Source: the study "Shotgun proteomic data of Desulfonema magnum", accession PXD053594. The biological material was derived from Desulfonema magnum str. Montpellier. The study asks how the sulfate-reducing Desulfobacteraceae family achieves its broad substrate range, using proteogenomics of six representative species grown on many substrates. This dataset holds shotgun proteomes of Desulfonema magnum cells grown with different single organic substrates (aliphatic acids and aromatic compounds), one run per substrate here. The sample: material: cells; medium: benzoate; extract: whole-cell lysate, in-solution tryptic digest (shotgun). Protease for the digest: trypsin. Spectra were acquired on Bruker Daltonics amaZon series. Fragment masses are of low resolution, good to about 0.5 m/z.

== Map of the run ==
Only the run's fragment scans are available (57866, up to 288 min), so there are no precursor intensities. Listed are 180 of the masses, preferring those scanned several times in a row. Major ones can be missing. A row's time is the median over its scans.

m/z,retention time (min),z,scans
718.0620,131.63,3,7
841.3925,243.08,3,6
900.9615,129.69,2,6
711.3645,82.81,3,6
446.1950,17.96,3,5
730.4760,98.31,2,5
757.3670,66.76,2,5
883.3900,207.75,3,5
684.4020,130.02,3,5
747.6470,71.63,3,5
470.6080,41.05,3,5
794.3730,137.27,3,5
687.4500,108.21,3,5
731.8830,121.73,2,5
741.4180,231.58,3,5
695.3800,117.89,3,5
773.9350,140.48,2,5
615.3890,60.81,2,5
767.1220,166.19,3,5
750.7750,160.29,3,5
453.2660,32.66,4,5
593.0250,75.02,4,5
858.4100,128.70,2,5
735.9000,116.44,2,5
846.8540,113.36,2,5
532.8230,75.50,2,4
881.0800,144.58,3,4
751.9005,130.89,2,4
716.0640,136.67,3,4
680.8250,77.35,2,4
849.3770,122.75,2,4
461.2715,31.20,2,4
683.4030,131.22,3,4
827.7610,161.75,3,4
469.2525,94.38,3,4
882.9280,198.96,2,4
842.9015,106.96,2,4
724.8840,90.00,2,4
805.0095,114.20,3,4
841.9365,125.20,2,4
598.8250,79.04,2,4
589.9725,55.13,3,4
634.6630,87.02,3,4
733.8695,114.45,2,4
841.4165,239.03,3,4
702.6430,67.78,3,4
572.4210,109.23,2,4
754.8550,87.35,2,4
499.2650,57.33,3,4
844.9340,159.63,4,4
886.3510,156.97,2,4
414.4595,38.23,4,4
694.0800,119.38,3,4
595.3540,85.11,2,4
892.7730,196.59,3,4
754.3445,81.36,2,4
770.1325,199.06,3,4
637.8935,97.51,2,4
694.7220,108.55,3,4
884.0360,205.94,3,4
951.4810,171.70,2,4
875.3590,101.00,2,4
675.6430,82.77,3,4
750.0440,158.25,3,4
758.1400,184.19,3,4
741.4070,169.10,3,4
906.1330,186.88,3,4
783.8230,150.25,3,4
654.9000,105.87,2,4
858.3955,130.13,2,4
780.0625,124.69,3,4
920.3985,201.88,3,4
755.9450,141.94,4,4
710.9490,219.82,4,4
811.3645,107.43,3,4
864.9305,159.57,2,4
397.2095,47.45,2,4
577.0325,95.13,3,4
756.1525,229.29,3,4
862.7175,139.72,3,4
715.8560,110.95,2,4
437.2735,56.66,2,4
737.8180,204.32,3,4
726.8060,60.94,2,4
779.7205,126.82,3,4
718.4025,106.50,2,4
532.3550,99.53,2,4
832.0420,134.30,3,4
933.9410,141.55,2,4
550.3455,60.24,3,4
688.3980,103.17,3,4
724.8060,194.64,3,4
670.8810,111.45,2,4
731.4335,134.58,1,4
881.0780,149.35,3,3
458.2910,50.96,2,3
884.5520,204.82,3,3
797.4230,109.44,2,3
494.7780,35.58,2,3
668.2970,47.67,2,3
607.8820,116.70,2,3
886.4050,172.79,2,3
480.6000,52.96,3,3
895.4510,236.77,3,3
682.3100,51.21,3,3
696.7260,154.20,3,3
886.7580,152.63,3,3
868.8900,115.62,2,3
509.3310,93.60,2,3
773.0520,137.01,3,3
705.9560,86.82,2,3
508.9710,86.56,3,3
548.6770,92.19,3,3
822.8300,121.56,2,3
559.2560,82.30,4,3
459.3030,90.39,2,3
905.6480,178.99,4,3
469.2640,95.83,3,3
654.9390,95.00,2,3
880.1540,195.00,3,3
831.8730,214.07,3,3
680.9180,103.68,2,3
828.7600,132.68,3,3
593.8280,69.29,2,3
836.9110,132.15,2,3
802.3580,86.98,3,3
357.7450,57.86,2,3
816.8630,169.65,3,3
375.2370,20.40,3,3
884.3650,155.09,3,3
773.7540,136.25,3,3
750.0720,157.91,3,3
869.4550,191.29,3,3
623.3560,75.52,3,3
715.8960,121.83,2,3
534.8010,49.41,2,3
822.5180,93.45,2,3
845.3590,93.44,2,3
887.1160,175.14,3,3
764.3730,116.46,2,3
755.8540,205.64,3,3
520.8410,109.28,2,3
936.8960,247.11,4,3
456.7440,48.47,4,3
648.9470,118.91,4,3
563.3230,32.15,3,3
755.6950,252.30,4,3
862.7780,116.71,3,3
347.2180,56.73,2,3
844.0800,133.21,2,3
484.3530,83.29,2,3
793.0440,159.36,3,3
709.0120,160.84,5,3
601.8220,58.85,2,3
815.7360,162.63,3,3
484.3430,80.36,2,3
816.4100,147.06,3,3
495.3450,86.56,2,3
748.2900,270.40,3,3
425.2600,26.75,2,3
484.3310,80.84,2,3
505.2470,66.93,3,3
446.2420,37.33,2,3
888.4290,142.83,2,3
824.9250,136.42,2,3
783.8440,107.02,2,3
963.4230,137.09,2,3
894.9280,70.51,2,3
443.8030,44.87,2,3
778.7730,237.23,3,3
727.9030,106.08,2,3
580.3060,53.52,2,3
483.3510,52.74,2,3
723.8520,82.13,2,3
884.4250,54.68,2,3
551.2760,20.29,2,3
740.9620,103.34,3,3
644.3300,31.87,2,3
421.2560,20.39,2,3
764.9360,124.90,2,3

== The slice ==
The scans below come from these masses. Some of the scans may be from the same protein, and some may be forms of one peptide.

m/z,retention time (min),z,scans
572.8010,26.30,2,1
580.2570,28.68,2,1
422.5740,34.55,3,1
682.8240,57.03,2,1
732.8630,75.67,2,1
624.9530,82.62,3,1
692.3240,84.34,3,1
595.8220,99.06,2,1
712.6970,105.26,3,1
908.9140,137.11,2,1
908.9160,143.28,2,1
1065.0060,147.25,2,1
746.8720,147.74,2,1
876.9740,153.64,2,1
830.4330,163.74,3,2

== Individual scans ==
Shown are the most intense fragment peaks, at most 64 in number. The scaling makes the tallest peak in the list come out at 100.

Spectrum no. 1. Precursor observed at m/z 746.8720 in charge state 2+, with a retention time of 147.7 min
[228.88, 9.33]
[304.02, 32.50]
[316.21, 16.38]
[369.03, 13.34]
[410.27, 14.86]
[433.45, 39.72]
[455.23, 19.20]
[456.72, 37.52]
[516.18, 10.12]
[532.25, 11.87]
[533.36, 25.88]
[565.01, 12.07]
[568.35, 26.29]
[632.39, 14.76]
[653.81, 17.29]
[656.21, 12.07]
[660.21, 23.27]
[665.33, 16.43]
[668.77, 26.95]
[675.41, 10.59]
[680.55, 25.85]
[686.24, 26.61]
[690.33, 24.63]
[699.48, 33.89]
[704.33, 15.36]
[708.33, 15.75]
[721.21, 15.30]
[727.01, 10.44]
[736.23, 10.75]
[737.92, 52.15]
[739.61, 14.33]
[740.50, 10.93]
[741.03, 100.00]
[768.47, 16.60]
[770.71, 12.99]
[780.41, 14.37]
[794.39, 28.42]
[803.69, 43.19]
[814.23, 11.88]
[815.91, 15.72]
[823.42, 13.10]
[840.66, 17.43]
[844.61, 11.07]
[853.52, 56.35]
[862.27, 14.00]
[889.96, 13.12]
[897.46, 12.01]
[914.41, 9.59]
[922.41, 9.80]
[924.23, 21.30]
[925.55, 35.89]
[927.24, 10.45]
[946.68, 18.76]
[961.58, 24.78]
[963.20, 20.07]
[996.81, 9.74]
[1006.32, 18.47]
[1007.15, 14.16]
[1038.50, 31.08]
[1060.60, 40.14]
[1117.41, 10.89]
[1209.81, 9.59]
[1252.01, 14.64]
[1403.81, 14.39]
Ions assigned: 304.02 = y2; 433.45 = y3; 532.25 = y4; 794.39 = y6; 925.55 = y7; 1038.50 = y8; 668.77 = y11 2+; 455.23 = b5; 568.35 = b6; 699.48 = b7; 961.58 = b9; 1060.60 = b10; 737.92 = prec-H2O 2+
Potential peptides:
1. GVQGILMDFVEER | very high
From: Acyltransferase (dnm_088880, A0A975BW13)

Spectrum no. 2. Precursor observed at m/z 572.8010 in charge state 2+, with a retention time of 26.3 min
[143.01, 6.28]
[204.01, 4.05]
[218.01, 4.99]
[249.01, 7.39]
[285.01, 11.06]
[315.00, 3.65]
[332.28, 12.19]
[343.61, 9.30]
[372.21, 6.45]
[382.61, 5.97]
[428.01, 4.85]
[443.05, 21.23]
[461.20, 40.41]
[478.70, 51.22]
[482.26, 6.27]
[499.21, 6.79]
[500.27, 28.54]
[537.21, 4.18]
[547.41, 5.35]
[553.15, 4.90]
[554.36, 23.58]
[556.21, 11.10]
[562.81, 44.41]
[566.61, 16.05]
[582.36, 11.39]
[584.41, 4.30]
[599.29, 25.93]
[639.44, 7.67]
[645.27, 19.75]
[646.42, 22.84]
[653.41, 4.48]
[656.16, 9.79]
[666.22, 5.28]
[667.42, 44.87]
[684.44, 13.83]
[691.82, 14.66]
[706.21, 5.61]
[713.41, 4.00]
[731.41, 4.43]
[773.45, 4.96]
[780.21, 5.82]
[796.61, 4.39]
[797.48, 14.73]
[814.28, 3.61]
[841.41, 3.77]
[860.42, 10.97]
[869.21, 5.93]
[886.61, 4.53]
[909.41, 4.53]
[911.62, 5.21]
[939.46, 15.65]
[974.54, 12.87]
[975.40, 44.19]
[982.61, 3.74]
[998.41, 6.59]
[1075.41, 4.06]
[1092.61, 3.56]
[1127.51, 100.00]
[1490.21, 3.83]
Ions assigned: 218.01 = y2; 332.28 = y3; 461.20 = y4; 645.27 = y6; 773.45 = y7; 860.42 = y8; 974.54 = y9; 285.01 = b3; 372.21 = b4; 500.27 = b5; 684.44 = b7; 998.41 = b10; 556.21 = y5-H2O; 478.70 = y9-H2O 2+; 482.26 = b5-H2O; 553.15 = b6-H2O; 554.36 = b6-NH3; 666.22 = b7-H2O; 667.42 = b7-NH3; 909.41 = b9-H2O; 143.01 = a2
Potential peptides:
1. VANSQAIENAK | very high
From: Uncharacterized protein (dnm_072640, A0A975GRN2)

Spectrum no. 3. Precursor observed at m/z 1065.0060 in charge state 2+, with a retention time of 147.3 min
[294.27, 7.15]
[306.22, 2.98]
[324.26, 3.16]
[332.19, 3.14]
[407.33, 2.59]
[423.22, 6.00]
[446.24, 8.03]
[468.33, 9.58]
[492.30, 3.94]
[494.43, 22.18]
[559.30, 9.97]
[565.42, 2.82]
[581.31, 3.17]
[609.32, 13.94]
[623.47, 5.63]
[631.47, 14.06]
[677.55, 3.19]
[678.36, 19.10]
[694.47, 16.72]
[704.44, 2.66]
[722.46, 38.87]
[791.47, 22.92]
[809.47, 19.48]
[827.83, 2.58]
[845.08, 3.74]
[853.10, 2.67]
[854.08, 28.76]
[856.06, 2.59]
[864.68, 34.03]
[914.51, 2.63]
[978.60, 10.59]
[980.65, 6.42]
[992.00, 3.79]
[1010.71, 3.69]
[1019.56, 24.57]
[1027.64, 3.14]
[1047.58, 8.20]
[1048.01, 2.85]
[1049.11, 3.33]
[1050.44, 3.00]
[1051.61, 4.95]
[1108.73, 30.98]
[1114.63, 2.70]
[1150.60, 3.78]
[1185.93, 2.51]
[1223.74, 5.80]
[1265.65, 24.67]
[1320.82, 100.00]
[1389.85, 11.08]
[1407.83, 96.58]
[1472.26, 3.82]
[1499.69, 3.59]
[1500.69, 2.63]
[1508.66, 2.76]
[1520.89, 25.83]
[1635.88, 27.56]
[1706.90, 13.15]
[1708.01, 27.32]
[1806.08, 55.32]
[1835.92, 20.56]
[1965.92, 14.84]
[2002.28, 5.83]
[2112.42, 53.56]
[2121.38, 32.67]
Ions assigned: 294.27 = y2; 407.33 = y3; 494.43 = y4; 623.47 = y5; 864.68 = y7; 1108.73 = y9; 1223.74 = y10; 1320.82 = y11; 1407.83 = y12; 1520.89 = y13; 1706.90 = y14; 854.08 = y14 2+; 1806.08 = y15; 324.26 = b2; 423.22 = b3; 609.32 = b4; 722.46 = b5; 809.47 = b6; 1150.60 = b9; 1265.65 = b10; 1635.88 = b13; 1835.92 = b15; 1389.85 = y12-H2O; 845.08 = y14-H2O 2+; 306.22 = b2-H2O; 791.47 = b6-H2O; 581.31 = a4; 694.47 = a5; 1965.92 = b16-NH3 or y16
Potential peptides:
1. YC(cam)VWLSPDEDKLESIFK | very high
From: DUF4242 (dnm_073450, A0A975BTC4)

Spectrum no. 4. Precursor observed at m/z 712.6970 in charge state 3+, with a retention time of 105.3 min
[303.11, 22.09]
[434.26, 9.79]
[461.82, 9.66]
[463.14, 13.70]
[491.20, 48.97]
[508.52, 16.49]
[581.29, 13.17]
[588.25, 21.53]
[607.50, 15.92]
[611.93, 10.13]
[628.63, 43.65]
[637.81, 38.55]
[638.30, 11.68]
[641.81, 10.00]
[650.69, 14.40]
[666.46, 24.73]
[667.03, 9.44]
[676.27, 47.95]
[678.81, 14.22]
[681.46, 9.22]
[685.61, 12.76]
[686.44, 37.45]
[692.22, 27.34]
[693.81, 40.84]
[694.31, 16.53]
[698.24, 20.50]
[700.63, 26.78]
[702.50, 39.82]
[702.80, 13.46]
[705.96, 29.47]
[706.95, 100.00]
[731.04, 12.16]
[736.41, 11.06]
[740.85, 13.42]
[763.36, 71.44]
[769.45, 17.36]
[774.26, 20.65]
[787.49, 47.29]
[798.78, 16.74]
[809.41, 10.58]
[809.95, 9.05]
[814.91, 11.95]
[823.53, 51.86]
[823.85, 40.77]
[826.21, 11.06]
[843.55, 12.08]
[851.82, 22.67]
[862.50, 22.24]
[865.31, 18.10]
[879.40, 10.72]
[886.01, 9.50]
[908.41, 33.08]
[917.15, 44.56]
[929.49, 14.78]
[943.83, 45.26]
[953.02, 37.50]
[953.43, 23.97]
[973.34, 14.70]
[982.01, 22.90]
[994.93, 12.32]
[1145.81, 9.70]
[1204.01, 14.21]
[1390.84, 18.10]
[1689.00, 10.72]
Ions assigned: 303.11 = y3; 434.26 = y4; 491.20 = y5; 676.27 = y7; 763.36 = y8; 862.50 = y9; 461.82 = b9 2+; 581.29 = b12 2+; 637.81 = b13 2+; 823.53 = b17 2+; 851.82 = b18 2+; 917.15 = b19 2+; 953.02 = b20 2+; 908.41 = b19-H2O 2+; 943.83 = b20-H2O 2+; 731.04 = b15 2+ or y15 2+; 706.95 = prec-H2O 3+
Potential peptides:
1. LSAVHPADMPAAIVSNAGMAGR | very high
From: Tetrapyrrole methylase (dnm_086630, A0A975GSZ6)

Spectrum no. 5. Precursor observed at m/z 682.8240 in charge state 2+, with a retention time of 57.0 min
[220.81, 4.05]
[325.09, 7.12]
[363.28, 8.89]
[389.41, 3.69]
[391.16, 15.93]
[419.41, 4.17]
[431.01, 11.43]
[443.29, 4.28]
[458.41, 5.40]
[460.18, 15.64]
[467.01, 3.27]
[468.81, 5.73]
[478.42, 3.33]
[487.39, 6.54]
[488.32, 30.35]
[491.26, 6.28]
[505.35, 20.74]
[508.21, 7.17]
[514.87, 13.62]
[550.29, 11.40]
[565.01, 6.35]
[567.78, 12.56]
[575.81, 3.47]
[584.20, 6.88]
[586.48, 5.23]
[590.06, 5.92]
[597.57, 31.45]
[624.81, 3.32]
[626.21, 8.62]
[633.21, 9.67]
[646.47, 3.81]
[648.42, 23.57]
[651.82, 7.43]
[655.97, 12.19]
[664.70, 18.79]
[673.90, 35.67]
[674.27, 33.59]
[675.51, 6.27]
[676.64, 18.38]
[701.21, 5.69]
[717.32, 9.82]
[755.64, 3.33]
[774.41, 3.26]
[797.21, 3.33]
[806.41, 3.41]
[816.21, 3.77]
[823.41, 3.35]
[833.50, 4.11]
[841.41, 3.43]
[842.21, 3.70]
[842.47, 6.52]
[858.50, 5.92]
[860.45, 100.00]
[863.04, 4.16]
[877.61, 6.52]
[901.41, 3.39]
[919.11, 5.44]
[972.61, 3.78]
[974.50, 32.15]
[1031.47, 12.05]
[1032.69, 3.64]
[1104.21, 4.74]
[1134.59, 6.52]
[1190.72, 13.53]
Ions assigned: 648.42 = y6; 860.45 = y8; 431.01 = y8 2+; 974.50 = y9; 1031.47 = y10; 597.57 = y11 2+; 626.21 = y12 2+; 505.35 = b5; 717.32 = b7; 774.41 = b8; 1190.72 = b12; 842.47 = y8-H2O; 487.39 = b5-H2O; 858.50 = b9-NH3; 363.28 = a4; 391.16 = y3 or b4; 673.90 = prec-H2O 2+
Potential peptides:
1. LGYGNPDGTVTDR | very high
From: NADH:flavin oxidoreductase family protein (dnm_035140, A0A975GN75)

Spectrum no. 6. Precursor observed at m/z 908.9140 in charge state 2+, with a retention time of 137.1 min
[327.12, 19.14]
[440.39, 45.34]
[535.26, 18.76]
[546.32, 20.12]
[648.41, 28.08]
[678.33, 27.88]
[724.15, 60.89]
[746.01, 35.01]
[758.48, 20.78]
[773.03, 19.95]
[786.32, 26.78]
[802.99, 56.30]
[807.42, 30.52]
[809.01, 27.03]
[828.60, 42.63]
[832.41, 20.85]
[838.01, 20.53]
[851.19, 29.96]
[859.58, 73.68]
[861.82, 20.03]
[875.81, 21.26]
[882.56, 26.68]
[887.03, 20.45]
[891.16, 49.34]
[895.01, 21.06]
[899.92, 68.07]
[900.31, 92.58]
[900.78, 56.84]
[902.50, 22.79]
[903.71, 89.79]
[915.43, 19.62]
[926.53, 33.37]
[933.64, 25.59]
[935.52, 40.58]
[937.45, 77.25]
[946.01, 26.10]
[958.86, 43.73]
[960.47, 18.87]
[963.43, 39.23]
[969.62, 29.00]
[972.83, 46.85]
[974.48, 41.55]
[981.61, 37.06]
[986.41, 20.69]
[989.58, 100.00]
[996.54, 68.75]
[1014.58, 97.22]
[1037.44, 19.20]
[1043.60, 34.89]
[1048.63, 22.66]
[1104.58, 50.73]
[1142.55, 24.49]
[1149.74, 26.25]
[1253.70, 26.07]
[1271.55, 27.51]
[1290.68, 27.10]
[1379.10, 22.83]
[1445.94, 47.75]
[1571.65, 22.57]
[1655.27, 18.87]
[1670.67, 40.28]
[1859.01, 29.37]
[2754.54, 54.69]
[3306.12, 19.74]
Ions assigned: 546.32 = y4; 902.50 = y7; 989.58 = y8; 1104.58 = y9; 1290.68 = y10; 746.01 = y12 2+; 802.99 = y13 2+; 327.12 = b3; 440.39 = b4; 828.60 = b7; 915.43 = b8; 1014.58 = b9; 1142.55 = b10; 1271.55 = b11; 1571.65 = b13; 1670.67 = b14; 786.32 = y6-NH3; 996.54 = b9-H2O; 1253.70 = b11-H2O; 986.41 = a9; 900.31 = prec-H2O 2+
Potential peptides:
1. DPNISWDSVQENWVK | very high
From: DUF4242 (dnm_073450, A0A975BTC4)

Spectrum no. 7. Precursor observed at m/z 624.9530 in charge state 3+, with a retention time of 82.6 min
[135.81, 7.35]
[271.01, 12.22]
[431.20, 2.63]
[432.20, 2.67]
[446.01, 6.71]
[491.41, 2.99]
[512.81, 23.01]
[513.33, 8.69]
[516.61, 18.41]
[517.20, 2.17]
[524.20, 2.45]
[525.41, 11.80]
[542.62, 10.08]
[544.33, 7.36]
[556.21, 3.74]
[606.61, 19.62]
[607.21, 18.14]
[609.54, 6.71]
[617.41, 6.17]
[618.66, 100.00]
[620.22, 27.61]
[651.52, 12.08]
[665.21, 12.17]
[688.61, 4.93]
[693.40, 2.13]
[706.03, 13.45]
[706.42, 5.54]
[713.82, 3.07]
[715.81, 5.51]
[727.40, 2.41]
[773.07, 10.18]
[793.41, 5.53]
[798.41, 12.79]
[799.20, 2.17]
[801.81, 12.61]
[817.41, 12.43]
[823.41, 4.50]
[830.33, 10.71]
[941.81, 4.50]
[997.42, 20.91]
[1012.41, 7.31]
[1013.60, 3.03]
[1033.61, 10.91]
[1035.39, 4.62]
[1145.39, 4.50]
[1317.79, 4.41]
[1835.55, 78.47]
Ions assigned: 271.01 = y2; 431.20 = y3; 544.33 = y4; 773.07 = y6; 830.33 = y7; 516.61 = y9 2+; 1145.39 = y10; 727.40 = b6; 665.21 = b12 2+; 801.81 = b14 2+; 823.41 = b7-NH3; 512.81 = b9-H2O 2+; 618.66 = prec-H2O 3+
Potential peptides:
1. HFLNNTLTTGDNLC(cam)DH at M+1 | moderate
2. HFLN(deam)NTLTTGDNLC(cam)DH | very low
Deamidation and a 13C precursor both add about 1 Da.
From: Dinitrogenase iron-molybdenum cofactor domain-containing protein (dnm_096500, A0A975BXI4)

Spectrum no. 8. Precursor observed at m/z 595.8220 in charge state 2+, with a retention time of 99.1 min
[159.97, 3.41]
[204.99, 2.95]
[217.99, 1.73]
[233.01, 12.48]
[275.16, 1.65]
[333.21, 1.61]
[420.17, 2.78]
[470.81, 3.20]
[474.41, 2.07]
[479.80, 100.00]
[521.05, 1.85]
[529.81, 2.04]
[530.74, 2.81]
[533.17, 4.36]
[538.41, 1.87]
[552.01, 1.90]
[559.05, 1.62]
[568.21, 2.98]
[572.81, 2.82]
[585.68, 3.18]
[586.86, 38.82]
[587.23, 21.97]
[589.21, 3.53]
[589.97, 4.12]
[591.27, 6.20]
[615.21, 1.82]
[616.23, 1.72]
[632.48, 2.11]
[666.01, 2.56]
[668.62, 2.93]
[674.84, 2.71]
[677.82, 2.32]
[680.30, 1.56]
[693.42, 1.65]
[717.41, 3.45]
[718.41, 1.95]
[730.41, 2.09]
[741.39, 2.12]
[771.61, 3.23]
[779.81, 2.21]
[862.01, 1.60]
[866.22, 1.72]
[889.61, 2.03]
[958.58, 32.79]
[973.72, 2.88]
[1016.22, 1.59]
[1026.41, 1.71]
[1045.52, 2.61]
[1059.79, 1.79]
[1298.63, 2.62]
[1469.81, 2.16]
Ions assigned: 420.17 = y4; 533.17 = y5; 632.48 = y6; 958.58 = y9; 479.80 = y9 2+; 233.01 = b2; 771.61 = b7; 973.72 = b9; 470.81 = y9-H2O 2+; 204.99 = a2; 586.86 = prec-H2O 2+
Potential peptides:
1. MTPTQVLAMAK | high
From: Glutamine synthetase (glnA, A0A975GRT3)

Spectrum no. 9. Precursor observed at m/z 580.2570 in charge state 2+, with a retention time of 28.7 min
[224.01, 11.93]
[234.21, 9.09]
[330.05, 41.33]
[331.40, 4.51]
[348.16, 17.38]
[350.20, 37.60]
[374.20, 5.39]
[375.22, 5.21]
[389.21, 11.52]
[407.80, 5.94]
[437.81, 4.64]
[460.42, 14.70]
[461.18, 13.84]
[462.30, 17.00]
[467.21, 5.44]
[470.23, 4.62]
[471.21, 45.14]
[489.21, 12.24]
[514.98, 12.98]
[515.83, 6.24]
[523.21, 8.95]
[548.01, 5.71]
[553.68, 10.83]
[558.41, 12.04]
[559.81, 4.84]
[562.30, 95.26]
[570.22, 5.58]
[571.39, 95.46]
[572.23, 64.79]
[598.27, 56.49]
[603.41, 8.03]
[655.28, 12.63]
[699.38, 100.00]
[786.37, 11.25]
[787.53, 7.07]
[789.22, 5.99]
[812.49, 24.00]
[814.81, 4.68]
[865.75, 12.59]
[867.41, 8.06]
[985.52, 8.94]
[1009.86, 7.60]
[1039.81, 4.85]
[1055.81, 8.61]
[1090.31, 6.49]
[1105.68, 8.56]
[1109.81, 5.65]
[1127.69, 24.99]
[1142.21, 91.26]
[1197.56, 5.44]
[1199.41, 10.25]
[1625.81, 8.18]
Ions assigned: 374.20 = y3; 562.30 = y5; 699.38 = y6; 350.20 = y6 2+; 812.49 = y7; 471.21 = y8 2+; 514.98 = y9 2+; 348.16 = b3; 598.27 = b5; 655.28 = b6; 786.37 = b7; 985.52 = b9; 462.30 = y8-H2O 2+; 330.05 = b3-H2O; 570.22 = a5; 571.39 = prec-H2O 2+; 787.53 = b7 iso1
Potential peptides:
1. MSEIHGMAQR | very high
From: Indolepyruvate oxidoreductase subunit IorB (dnm_055670, A0A975BPZ4)

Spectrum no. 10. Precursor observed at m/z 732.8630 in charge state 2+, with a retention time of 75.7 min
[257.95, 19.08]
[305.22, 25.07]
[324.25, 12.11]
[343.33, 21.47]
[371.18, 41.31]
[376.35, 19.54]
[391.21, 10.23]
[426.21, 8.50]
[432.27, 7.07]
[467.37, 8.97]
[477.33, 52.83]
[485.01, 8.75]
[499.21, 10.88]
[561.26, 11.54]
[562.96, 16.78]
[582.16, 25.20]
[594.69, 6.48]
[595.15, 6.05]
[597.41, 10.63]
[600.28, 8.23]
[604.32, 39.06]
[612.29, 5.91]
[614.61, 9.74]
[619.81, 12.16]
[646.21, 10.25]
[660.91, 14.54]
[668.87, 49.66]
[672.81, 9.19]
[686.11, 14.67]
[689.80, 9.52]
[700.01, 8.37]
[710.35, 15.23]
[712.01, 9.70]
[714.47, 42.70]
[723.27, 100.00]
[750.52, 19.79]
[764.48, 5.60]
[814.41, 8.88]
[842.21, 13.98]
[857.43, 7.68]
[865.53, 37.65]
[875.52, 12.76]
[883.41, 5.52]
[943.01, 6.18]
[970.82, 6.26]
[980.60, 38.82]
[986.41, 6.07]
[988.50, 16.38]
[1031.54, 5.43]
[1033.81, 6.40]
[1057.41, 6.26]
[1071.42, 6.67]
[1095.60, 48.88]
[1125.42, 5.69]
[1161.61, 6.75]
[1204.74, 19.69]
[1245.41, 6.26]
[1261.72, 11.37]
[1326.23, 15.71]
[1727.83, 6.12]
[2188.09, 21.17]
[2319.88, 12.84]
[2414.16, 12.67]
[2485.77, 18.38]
Ions assigned: 305.22 = y3; 376.35 = y4; 477.33 = y5; 750.52 = y7; 865.53 = y8; 980.60 = y9; 604.32 = y11 2+; 660.91 = y12 2+; 689.80 = y13 2+; 257.95 = b3; 371.18 = b4; 600.28 = b6; 875.52 = b8; 988.50 = b9; 1261.72 = b12; 467.37 = b5-H2O; 582.16 = b6-H2O; 857.43 = b8-H2O; 1071.42 = b10-H2O; 343.33 = a4
Potential peptides:
1. SGLINDDC(cam)ITATGK | very high
From: Dihydroxy-acid dehydratase (ilvD, A0A975BHA7)

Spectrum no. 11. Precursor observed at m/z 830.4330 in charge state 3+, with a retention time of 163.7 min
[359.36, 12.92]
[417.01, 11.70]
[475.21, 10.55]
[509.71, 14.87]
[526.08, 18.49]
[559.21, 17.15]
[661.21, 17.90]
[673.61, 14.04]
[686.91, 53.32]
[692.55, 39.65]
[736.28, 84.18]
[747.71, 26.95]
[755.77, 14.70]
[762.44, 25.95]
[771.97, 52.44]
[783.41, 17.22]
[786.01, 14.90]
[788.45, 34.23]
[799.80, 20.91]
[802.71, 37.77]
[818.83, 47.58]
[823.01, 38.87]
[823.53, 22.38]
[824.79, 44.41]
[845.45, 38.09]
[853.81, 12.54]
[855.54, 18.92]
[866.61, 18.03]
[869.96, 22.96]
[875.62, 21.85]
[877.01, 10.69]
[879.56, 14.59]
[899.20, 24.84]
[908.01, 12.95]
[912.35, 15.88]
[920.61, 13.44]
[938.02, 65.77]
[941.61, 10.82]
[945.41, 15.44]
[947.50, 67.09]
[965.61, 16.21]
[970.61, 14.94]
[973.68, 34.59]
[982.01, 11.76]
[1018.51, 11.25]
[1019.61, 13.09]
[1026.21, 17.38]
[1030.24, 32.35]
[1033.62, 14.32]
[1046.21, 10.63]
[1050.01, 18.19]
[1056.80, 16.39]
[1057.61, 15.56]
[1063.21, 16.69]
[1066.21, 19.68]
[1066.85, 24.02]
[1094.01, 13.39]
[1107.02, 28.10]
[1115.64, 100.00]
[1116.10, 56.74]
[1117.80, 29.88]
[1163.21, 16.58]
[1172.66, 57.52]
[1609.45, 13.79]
Ions assigned: 359.36 = y3; 947.50 = y9; 686.91 = y14 2+; 786.01 = y16 2+; 941.61 = y19 2+; 1117.80 = b10; 771.97 = b15 2+; 845.45 = b16 2+; 938.02 = b18 2+; 973.68 = b19 2+; 1066.21 = b21 2+; 1115.64 = b22 2+; 736.28 = y15 2+ or b14 2+; 1018.51 = b9 or y10; 824.79 = prec-H2O 3+
Potential peptides:
1. ELHDLDPVVVPGLSAFNAANAVLK | very high
From: Tetrapyrrole methylase (dnm_086630, A0A975GSZ6)

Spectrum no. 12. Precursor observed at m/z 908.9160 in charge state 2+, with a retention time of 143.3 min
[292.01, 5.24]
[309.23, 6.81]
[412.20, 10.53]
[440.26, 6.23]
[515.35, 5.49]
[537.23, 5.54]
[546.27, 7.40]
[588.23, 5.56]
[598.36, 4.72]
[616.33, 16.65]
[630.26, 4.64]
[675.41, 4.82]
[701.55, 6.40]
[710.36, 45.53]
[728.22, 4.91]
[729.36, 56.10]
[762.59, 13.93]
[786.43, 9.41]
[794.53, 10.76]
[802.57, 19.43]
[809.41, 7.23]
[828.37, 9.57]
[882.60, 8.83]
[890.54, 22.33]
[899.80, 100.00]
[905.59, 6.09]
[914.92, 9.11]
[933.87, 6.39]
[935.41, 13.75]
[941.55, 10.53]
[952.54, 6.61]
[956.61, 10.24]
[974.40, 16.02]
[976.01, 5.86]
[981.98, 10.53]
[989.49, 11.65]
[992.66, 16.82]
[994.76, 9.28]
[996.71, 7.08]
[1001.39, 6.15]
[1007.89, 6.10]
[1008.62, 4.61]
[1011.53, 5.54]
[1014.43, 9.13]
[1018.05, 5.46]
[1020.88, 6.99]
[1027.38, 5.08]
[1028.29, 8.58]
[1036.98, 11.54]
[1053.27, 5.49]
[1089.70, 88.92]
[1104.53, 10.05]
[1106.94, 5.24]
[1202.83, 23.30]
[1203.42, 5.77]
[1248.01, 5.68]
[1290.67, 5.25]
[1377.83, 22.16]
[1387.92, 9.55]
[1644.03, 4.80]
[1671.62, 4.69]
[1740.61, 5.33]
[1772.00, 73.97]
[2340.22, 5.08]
Same precursor as scan 6, but 6 min later. The peaks in common include scan 6's b4, b7, b9, y4, y8, y9 and y10.
Ions assigned: 546.27 = y4; 675.41 = y5; 989.49 = y8; 1104.53 = y9; 1290.67 = y10; 1377.83 = y11; 440.26 = b4; 828.37 = b7; 1014.43 = b9; 786.43 = y6-NH3; 309.23 = b3-H2O; 412.20 = a4; 899.80 = prec-H2O 2+
Potential peptides:
1. DPNISWDSVQENWVK | very high
From: DUF4242 (dnm_073450, A0A975BTC4)

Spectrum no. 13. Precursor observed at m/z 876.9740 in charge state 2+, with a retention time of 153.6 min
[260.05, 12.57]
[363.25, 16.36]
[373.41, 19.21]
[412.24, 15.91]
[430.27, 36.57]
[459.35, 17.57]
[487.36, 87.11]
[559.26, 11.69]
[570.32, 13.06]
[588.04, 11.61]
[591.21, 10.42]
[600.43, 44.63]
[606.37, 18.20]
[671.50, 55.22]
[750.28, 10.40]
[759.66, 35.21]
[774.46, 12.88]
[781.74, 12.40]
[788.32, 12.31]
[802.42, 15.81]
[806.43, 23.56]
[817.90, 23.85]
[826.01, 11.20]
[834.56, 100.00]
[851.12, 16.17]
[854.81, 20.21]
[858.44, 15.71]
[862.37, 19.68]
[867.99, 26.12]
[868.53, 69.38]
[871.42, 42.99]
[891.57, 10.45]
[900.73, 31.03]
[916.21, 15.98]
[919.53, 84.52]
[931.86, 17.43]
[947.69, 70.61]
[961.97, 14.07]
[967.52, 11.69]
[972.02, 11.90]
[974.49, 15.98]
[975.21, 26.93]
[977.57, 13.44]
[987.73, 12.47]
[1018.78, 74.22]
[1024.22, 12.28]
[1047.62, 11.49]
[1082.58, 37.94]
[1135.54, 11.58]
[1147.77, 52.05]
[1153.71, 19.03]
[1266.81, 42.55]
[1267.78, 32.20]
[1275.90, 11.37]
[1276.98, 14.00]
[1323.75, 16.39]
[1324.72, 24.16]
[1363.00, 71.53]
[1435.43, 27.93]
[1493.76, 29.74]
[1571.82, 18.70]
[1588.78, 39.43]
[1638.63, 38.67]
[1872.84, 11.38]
Ions assigned: 373.41 = y3; 430.27 = y4; 487.36 = y5; 600.43 = y6; 671.50 = y7; 834.56 = y8; 947.69 = y9; 1018.78 = y10; 1147.77 = y11; 1275.90 = y12; 1363.00 = y13; 606.37 = b6; 806.43 = b8; 919.53 = b9; 1082.58 = b10; 1153.71 = b11; 1266.81 = b12; 1323.75 = b13; 1493.76 = b15; 1135.54 = b11-H2O; 363.25 = a4; 891.57 = a9; 867.99 = prec-H2O 2+; 1267.78 = b12 iso1
Potential peptides:
1. YAGVSQEALYAIGGILK | very high
From: Glutamine synthetase (glnA, A0A975GRT3)

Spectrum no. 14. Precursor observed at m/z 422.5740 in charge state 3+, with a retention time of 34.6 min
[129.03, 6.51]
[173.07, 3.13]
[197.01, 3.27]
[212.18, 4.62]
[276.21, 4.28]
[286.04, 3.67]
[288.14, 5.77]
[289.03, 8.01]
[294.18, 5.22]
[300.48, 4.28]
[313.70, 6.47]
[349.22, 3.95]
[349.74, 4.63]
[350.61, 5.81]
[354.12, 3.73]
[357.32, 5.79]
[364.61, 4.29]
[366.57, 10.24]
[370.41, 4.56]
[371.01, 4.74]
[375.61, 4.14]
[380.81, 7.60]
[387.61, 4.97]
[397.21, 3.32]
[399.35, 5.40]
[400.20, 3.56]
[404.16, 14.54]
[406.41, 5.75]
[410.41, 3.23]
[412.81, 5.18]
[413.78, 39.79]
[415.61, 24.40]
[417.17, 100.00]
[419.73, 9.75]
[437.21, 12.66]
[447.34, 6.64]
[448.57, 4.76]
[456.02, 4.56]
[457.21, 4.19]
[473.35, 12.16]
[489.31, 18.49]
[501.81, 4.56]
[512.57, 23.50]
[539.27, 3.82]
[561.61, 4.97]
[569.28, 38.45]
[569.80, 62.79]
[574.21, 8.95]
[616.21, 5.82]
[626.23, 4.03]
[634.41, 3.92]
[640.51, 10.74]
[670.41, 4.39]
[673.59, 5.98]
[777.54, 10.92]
Ions assigned: 489.31 = y4; 313.70 = y5 2+; 370.41 = y6 2+; 419.73 = y7 2+; 569.80 = y10 2+; 640.51 = b6; 777.54 = b7
Potential peptides:
1. KIADVIHAENR | very high
From: NADH:flavin oxidoreductase family protein (dnm_035140, A0A975GN75)

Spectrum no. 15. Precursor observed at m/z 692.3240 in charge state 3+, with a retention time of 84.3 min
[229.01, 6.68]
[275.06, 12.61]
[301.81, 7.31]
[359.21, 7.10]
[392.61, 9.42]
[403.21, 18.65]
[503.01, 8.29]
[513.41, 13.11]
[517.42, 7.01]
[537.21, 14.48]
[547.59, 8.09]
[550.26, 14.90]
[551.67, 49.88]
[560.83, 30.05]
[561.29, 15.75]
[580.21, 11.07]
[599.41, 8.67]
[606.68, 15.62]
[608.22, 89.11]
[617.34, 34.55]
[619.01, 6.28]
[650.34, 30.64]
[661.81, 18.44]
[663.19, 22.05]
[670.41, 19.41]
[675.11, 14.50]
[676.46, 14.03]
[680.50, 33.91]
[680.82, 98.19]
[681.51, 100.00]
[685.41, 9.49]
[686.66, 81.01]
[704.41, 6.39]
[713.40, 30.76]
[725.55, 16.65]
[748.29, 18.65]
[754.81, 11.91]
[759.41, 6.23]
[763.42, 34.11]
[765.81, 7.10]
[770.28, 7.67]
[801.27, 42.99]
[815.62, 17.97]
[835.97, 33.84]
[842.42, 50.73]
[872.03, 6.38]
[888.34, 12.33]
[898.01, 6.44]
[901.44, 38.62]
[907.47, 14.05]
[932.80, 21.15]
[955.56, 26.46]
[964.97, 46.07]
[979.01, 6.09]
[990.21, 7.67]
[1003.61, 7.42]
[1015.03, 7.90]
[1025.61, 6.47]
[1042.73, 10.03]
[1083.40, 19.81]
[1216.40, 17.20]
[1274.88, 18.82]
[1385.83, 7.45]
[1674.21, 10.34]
Ions assigned: 275.06 = y3; 403.21 = y4; 550.26 = y5; 713.40 = y6; 842.42 = y7; 955.56 = y8; 888.34 = y15 2+; 517.42 = b9 2+; 560.83 = b10 2+; 617.34 = b11 2+; 763.42 = b13 2+; 964.97 = b17 2+; 1025.61 = y9-NH3; 685.41 = b6-NH3; 537.21 = a5; 754.81 = b13-H2O 2+ or b13-NH3 2+; 686.66 = prec-H2O 3+
Potential peptides:
1. GLEHQHVMTSLEYFQGAK | very high
From: NADH:flavin oxidoreductase family protein (dnm_035140, A0A975GN75)

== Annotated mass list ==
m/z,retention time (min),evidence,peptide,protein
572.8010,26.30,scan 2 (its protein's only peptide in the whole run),VANSQAIENAK,Uncharacterized protein (A0A975GRN2) (rests on one peptide)
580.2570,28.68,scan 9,MSEIHGMAQR,Indolepyruvate oxidoreductase subunit IorB (A0A975BPZ4)
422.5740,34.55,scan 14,KIADVIHAENR,NADH:flavin oxidoreductase family protein (A0A975GN75)
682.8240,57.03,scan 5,LGYGNPDGTVTDR,NADH:flavin oxidoreductase family protein (A0A975GN75)
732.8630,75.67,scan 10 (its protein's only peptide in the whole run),SGLINDDC(cam)ITATGK,ilvD (rests on one peptide)
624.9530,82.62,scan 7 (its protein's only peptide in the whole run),HFLNNTLTTGDNLC(cam)DH at M+1 (uncertain),Dinitrogenase iron-molybdenum cofactor domain-containing protein (A0A975BXI4) (rests on one peptide)
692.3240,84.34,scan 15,GLEHQHVMTSLEYFQGAK,NADH:flavin oxidoreductase family protein (A0A975GN75)
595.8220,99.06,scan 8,MTPTQVLAMAK,glnA
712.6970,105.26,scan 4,LSAVHPADMPAAIVSNAGMAGR,Tetrapyrrole methylase (A0A975GSZ6)
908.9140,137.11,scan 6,DPNISWDSVQENWVK,DUF4242 (A0A975BTC4)
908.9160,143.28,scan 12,DPNISWDSVQENWVK,DUF4242 (A0A975BTC4)
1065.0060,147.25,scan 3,YC(cam)VWLSPDEDKLESIFK,DUF4242 (A0A975BTC4)
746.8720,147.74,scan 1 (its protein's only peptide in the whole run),GVQGILMDFVEER,Acyltransferase (A0A975BW13) (rests on one peptide)
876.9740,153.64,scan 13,YAGVSQEALYAIGGILK,glnA
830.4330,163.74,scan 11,ELHDLDPVVVPGLSAFNAANAVLK,Tetrapyrrole methylase (A0A975GSZ6)

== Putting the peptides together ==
- Scans 3, 6 and 12: 2 peptides of DUF4242 (dnm_073450, A0A975BTC4). These scans cover residues 13-27 and 49-65 of its 104 residues.
- Scans 4 and 11: 2 peptides of Tetrapyrrole methylase (dnm_086630, A0A975GSZ6). These scans cover residues 173-196 and 243-264 of its 565 residues.
- Scans 5, 14 and 15: 3 peptides of NADH:flavin oxidoreductase family protein (dnm_035140, A0A975GN75). These scans cover residues 26-38, 85-95 and 477-494 of its 637 residues.
- Scans 8 and 13: 2 peptides of Glutamine synthetase (glnA, A0A975GRT3). These scans cover residues 1-11 and 287-303 of its 470 residues.